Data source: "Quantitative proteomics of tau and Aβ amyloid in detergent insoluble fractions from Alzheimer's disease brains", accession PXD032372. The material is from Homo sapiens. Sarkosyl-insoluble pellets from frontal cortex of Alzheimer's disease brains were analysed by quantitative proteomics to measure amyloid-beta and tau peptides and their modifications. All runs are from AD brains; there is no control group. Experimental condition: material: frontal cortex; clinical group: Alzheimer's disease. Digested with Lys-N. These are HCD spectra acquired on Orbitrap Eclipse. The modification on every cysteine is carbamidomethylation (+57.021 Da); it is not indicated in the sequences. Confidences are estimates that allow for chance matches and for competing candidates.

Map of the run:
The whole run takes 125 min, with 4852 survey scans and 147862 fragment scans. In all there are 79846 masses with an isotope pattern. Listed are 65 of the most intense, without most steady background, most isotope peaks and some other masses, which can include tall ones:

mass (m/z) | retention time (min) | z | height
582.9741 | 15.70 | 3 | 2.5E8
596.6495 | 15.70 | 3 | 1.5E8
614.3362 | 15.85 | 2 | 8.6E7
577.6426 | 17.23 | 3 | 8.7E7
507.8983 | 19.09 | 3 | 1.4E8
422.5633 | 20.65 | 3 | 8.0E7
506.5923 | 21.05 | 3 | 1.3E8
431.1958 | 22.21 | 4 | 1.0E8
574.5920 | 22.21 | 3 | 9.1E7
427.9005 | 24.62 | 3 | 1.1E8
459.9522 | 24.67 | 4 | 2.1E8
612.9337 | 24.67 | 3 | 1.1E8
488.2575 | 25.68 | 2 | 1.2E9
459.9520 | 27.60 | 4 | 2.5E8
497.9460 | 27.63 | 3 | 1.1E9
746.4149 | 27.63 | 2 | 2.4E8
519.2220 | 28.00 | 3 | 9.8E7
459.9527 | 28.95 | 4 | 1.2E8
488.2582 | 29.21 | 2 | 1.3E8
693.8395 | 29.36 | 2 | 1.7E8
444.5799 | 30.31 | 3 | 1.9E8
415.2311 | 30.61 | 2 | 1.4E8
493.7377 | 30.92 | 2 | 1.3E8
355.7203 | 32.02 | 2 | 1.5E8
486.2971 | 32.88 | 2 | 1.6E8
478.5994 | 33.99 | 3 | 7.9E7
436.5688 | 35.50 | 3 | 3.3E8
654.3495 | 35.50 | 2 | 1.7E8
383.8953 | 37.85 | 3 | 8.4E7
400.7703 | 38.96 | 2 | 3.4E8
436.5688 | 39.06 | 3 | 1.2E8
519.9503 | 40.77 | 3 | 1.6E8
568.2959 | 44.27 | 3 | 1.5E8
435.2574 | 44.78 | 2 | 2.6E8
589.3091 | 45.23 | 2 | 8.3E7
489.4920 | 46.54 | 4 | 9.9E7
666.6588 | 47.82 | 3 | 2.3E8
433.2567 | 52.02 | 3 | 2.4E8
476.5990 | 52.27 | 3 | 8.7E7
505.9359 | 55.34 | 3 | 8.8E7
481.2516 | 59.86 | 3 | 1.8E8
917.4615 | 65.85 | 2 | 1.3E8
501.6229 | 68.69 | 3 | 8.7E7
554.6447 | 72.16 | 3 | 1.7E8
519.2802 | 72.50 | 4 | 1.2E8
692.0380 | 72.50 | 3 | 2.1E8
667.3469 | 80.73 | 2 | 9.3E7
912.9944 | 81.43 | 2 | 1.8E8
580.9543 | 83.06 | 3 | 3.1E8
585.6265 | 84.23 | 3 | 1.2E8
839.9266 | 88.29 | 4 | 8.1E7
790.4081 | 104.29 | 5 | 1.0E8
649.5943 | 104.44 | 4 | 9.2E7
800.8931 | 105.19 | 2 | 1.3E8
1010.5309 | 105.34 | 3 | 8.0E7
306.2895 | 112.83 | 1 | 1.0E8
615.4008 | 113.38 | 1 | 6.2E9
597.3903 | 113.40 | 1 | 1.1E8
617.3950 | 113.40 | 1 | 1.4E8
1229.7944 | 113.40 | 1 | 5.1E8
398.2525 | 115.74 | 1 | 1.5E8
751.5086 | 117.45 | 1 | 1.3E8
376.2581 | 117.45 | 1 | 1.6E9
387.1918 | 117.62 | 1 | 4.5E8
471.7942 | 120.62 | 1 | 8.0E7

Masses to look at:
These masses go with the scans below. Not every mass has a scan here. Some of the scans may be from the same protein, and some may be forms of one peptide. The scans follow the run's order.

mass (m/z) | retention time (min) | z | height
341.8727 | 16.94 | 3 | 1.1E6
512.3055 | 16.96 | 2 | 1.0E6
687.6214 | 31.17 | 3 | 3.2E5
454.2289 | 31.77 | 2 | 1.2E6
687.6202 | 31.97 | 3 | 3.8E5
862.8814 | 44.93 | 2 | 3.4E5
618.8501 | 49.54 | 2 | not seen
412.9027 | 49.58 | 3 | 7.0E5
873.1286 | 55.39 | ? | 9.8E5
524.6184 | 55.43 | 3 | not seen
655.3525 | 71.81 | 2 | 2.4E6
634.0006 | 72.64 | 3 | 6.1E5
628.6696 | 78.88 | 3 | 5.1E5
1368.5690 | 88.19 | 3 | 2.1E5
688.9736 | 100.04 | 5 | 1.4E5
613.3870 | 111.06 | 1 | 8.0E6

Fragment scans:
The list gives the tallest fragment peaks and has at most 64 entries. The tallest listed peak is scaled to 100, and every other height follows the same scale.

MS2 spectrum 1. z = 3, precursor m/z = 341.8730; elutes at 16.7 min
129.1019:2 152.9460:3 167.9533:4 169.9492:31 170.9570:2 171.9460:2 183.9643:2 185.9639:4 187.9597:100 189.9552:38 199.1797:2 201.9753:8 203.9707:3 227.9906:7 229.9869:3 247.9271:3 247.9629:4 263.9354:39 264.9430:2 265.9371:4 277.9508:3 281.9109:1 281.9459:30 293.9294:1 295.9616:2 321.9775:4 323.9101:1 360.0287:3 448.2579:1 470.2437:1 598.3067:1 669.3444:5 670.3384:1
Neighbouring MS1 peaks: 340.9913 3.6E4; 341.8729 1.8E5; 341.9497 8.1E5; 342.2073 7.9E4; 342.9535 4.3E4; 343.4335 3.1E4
Annotation:
448.2579 y(8)(2+)
470.2437 y(4)
598.3067 y(5)
669.3444 y(6)
Peptide call: KLIAQGRHT
Estimated confidence: 0.90

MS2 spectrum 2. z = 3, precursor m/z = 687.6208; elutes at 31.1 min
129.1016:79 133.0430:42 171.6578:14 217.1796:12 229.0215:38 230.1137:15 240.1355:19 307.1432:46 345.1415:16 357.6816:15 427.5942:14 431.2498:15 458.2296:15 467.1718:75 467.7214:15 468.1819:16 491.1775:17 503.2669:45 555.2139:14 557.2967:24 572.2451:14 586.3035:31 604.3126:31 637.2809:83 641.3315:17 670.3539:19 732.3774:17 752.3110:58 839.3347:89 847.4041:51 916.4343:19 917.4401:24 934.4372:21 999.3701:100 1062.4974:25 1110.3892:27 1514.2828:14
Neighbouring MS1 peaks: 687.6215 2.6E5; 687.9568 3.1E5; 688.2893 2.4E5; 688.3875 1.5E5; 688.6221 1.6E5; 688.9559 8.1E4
Annotation:
129.1016 y(1)-18
133.0430 imm C(cam)
230.1137 internal-TQ
307.1432 y(2)
345.1415 internal-TQD
357.6816 b(6)-18(2+)
458.2296 internal-LTQD
467.1718 y(3)
467.7214 b(8)(2+)
491.1775 y(8)-18(2+)
503.2669 b(4)
555.2139 y(9)-18(2+)
586.3035 b(5)-18
604.3126 b(5)
637.2809 y(5)
732.3774 b(6)
752.3110 y(6)
839.3347 y(7)
847.4041 b(7)
916.4343 b(8)-18
934.4372 b(8)
999.3701 y(8)
1062.4974 b(9)
1110.3892 y(9)-17
Peptide call: KCTLTQDSQCSDGLCCK
Estimated confidence: 0.99

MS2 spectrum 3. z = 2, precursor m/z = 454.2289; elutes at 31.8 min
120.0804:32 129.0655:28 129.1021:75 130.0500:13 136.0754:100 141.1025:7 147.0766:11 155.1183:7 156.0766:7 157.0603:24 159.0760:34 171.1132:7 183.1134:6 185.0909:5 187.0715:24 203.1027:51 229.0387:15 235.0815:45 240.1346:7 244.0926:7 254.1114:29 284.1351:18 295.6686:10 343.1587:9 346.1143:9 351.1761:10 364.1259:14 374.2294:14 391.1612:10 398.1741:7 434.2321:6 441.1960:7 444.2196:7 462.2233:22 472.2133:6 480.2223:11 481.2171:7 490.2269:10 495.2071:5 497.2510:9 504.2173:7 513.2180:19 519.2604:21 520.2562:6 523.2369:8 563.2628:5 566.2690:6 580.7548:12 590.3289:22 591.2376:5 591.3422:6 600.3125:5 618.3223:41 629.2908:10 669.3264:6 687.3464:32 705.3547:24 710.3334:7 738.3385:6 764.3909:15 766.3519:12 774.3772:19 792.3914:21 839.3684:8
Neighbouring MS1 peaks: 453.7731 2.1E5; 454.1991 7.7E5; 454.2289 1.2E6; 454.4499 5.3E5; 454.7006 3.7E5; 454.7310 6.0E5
Annotation:
120.0804 imm F
185.0909 y(2)-18
203.1027 y(2)
244.0926 internal-GEG
343.1587 internal-GEGV
391.1612 internal-FGEG
444.2196 b(4)-18
519.2604 b(5)
590.3289 a(6)
600.3125 b(6)-18
618.3223 b(6)
687.3464 b(7)-18
705.3547 b(7)
764.3909 a(8)
774.3772 b(8)-18
792.3914 b(8)
Peptide call: KFGEGVSSP
Estimated confidence: 0.99

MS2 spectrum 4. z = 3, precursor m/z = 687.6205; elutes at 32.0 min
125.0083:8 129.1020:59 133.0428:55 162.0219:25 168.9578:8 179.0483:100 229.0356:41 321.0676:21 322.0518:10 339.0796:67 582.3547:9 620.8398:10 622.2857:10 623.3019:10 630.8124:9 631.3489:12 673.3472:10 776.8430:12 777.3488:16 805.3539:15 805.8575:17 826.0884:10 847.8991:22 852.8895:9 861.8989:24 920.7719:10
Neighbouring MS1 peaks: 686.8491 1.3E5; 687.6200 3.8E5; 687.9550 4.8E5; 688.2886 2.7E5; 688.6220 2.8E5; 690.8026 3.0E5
Annotation:
129.1020 b(2)(2+)
133.0428 imm C(cam)
179.0483 y(1)
321.0676 y(2)-18
339.0796 y(2)
776.8430 b(13)(2+)
777.3488 b(13)(2+) isotope
805.3539 b(14)(2+)
805.8575 b(14)(2+) isotope
852.8895 b(15)-18(2+)
861.8989 b(15)(2+)
Peptide call: KKCTLTQDSQCSDGLCC
Estimated confidence: 0.90

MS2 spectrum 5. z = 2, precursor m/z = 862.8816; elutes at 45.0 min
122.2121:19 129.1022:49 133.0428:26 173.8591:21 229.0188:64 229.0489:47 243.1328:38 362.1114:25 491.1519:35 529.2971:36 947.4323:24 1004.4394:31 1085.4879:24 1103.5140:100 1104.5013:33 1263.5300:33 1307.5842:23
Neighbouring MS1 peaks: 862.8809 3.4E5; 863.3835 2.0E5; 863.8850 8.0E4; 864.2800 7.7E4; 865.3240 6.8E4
Annotation:
133.0428 imm C(cam)
243.1328 y(2)-18
362.1114 internal-CSN
491.1519 internal-CSNE
529.2971 b(5)
947.4323 b(9)
1004.4394 b(10)
1085.4879 b(11)-18
1103.5140 b(11)
1263.5300 b(12)
Peptide call: KEGTICSGNGVCSNEL
Estimated confidence: 0.90

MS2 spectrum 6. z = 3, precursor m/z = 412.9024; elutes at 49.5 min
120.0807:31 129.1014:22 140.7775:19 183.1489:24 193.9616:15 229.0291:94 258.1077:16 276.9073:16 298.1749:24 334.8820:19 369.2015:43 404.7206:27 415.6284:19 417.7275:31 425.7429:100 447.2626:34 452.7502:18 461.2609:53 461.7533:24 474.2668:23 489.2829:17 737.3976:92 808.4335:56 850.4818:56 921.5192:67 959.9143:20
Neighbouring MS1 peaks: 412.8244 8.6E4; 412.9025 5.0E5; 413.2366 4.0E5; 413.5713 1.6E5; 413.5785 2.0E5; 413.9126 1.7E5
Annotation:
258.1077 internal-GEA
298.1749 y(3)-18
369.2015 b(7)(2+)
425.7429 b(8)(2+)
452.7502 b(9)-17(2+)
461.2609 b(9)(2+)
737.3976 b(7)
850.4818 b(8)
921.5192 b(9)
Peptide call: KTHLGEALAPLS
Estimated confidence: 0.90

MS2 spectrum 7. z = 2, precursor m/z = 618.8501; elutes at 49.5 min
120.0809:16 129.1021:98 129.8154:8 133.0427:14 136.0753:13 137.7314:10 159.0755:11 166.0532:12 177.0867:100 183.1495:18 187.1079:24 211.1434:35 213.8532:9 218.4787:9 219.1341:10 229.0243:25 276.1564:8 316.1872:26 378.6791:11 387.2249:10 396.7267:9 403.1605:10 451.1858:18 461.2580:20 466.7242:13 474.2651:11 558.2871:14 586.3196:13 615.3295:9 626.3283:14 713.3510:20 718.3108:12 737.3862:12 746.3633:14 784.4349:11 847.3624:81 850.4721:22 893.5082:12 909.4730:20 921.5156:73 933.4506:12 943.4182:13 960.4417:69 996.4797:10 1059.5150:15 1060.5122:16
Same neutral mass as scan 6, in a different charge state and at about the same time. Recurring here: scan 6's b(7), b(8), b(9) and b(9)(2+).
Annotation:
219.1341 y(2)
316.1872 y(3)
387.2249 y(4)
461.2580 b(9)(2+)
737.3862 b(7)
850.4721 b(8)
921.5156 b(9)
Peptide call: KTHLGEALAPLS
Estimated confidence: 0.90
Probably co-isolated: KNSLDCEIVSA, charge 2, m/z 618.30; its peaks: y(2) 177.0867, y(3) 276.1564, b(5) 558.2871, b(7) 847.3624, b(8) 960.4417, b(9) 1059.5150

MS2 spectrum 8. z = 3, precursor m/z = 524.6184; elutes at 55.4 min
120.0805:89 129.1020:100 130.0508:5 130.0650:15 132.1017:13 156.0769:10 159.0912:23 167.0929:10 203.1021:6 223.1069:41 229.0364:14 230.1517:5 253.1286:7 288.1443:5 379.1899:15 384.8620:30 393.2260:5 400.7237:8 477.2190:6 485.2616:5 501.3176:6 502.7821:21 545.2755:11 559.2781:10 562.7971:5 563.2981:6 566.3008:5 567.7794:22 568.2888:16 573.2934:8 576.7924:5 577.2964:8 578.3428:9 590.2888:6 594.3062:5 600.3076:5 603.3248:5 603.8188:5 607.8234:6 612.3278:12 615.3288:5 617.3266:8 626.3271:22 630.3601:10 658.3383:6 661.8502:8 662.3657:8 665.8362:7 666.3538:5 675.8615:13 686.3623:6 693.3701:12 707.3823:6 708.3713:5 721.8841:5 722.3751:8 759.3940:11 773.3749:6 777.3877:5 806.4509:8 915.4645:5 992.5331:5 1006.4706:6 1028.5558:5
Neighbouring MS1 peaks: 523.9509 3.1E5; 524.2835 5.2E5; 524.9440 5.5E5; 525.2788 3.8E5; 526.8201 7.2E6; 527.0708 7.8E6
Annotation:
129.1020 b(2)(2+)
594.3062 b(11)(2+)
658.3383 y(12)(2+)
722.3751 y(13)(2+)
915.4645 b(8)
Peptide call: KKEEGLTENTGLPR
Estimated confidence: 0.30

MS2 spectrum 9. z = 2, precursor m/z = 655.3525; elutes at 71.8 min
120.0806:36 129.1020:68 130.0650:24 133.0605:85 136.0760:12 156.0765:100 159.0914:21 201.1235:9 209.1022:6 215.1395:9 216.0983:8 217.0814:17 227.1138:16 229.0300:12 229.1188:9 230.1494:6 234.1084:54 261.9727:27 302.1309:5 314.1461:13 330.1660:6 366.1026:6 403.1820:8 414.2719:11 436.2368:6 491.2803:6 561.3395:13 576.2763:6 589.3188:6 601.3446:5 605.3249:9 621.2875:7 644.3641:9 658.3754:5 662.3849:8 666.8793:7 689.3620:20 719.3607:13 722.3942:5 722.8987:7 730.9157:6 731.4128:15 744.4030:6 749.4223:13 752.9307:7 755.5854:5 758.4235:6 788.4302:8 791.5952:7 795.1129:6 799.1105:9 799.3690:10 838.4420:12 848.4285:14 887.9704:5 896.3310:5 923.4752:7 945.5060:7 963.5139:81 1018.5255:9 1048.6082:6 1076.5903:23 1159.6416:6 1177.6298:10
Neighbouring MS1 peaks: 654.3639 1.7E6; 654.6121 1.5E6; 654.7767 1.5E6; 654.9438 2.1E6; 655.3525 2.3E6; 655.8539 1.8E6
Annotation:
120.0806 imm F
133.0605 y(1)
201.1235 internal-DL-28
215.1395 internal-TL
216.0983 y(2)-18
217.0814 y(2)-17
229.1188 internal-DL
230.1494 b(2)
234.1084 y(2)
330.1660 y(3)-17
403.1820 internal-TSVD
414.2719 b(4)
561.3395 b(5)
589.3188 b(11)(2+)
662.3849 b(6)
731.4128 b(7)-18
749.4223 b(7)
945.5060 b(9)-18
963.5139 b(9)
1048.6082 a(10)
1076.5903 b(10)
1159.6416 b(11)-18
Peptide call: KTLAFTSVDLTN
Estimated confidence: 0.99

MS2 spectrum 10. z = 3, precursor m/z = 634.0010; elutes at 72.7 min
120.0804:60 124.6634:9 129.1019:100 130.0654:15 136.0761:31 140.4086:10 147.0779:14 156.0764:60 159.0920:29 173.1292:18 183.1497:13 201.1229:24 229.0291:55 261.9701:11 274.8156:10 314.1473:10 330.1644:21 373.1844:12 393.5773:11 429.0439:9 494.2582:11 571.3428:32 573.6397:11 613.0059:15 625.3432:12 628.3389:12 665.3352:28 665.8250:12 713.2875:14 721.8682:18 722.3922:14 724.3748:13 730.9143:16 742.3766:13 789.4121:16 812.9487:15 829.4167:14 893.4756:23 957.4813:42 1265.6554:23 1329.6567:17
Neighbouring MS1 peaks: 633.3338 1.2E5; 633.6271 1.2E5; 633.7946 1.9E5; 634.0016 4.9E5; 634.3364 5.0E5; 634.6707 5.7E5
Annotation:
120.0804 imm F
159.0920 imm W
330.1644 internal-SLE
571.3428 b(5)
665.3352 y(11)(2+)
721.8682 y(12)(2+)
730.9143 b(13)-17(2+)
812.9487 b(14)(2+)
829.4167 y(6)
893.4756 y(8)-64
957.4813 y(8)
1265.6554 y(11)-64
1329.6567 y(11)
Peptide call: KSLELPFQGAHRLM[Oxidation]WA
Estimated confidence: 0.90

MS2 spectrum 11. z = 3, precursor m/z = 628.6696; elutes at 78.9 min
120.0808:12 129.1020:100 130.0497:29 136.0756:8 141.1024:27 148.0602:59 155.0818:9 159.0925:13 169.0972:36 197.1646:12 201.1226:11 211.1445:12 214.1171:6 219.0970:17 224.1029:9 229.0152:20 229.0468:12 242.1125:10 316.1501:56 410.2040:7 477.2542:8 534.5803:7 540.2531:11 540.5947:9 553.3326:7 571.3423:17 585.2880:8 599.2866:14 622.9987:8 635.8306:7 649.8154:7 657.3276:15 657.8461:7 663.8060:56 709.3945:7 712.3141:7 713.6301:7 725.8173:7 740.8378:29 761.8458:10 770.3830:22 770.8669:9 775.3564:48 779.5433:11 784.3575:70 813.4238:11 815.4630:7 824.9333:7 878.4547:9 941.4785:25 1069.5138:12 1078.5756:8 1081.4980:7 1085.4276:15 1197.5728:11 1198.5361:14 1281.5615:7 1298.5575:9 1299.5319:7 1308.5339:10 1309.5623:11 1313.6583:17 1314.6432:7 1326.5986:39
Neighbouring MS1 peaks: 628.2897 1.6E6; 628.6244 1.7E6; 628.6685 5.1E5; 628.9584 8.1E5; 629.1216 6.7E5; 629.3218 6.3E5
Against scan 10, this peptide measures about 15.99 Da lighter. The peaks in common include scan 10's b(5). Moved by the same mass, divided by the ion's charge: scan 10's y(6) to 813.4238, y(8) to 941.4785, y(11) to 1313.6583, y(11)(2+) to 657.3276.
Annotation:
120.0808 imm F
159.0925 imm W
553.3326 b(5)-18
571.3423 b(5)
622.9987 prec-17(3+)
657.3276 y(11)(2+)
813.4238 y(6)
815.4630 b(7)
878.4547 y(15)(2+)
941.4785 y(8)
1313.6583 y(11)
Peptide call: KSLELPFQGAHRLMWA
Estimated confidence: 0.90

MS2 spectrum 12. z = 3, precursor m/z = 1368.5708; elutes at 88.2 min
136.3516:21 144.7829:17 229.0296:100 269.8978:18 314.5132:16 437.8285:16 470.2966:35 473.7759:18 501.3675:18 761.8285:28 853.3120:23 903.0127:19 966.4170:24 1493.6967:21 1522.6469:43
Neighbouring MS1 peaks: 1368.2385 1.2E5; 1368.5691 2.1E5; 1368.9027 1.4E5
Annotation:
470.2966 b(4)
761.8285 y(13)(2+)
853.3120 y(7)
966.4170 y(8)
1522.6469 y(13)
Peptide call: KLLDPPECGNGFIETGEECDCGTPAECVLEGAECCK via the M+2 peak
Estimated confidence: 0.55
Lower-ranked matches: KLLDPPECGN[Deamidated]GFIETGEECDCGTPAECVLEGAECCK via the M+1 peak 0.05

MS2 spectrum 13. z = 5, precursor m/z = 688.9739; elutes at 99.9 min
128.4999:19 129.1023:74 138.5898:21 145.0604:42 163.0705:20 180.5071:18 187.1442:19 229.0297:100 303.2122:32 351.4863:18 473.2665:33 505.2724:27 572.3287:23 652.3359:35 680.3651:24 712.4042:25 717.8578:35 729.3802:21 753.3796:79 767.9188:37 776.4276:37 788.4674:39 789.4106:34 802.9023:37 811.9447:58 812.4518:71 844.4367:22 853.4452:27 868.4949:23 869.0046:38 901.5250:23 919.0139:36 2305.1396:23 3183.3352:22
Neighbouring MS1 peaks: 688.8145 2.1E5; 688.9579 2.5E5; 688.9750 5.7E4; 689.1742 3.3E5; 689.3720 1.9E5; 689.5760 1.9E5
Annotation:
303.2122 y(2)
505.2724 y(4)
652.3359 b(13)(2+)
712.4042 y(13)(2+)
717.8578 b(14)(2+)
753.3796 b(15)(2+)
767.9188 y(14)-17(2+)
776.4276 y(14)(2+)
788.4674 y(7)
802.9023 b(16)(2+)
811.9447 y(15)(2+)
812.4518 y(15)(2+) isotope
844.4367 b(17)-18(2+)
853.4452 b(17)(2+)
868.4949 y(16)(2+)
919.0139 y(17)(2+)
Peptide call: KGGGVNEFGKTDLMAVTLAQSLAHNIGIISDKR
Estimated confidence: 0.90

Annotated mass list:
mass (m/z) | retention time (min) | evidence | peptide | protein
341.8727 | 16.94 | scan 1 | KLIAQGRHT | ACOT13
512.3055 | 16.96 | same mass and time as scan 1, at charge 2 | KLIAQGRHT | ACOT13
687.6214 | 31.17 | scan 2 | KCTLTQDSQCSDGLCCK | ADAM22
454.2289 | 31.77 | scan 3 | KFGEGVSSP | VGF
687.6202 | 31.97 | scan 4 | KKCTLTQDSQCSDGLCC | ADAM22
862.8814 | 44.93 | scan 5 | KEGTICSGNGVCSNEL | ADAM22
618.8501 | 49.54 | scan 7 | KTHLGEALAPLS | VGF
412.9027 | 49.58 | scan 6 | KTHLGEALAPLS | VGF
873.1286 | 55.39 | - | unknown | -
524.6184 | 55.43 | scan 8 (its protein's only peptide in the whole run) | KKEEGLTENTGLPR (only a guess) | CDRT4, if the peptide is right (rests on one peptide)
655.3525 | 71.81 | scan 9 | KTLAFTSVDLTN | ACOT13
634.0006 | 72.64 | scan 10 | KSLELPFQGAHRLM[Oxidation]WA | MAG
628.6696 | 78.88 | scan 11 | KSLELPFQGAHRLMWA | MAG
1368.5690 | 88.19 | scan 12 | KLLDPPECGNGFIETGEECDCGTPAECVLEGAECCK via the M+2 peak (uncertain) | ADAM22, if the peptide is right
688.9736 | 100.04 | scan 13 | KGGGVNEFGKTDLMAVTLAQSLAHNIGIISDKR | ADAM22
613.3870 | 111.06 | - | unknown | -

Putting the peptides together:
- Scans 1 and 9: 2 peptides of Acyl-coenzyme A thioesterase 13 (ACOT13, Q9NPJ3). These scans cover residues 111-122 and 127-135 of its 140 residues.
- Scans 2, 4, 5 and 13: 4 peptides of Disintegrin and metalloproteinase domain-containing protein 22 (ADAM22, Q9P0K1). These scans cover residues 353-385, 475-492 and 683-698 of its 906 residues. Scan 12 may belong here too.
- Scans 3, 6 and 7: 2 peptides of Neurosecretory protein VGF (VGF, O15240). These scans cover residues 246-266 of its 615 residues.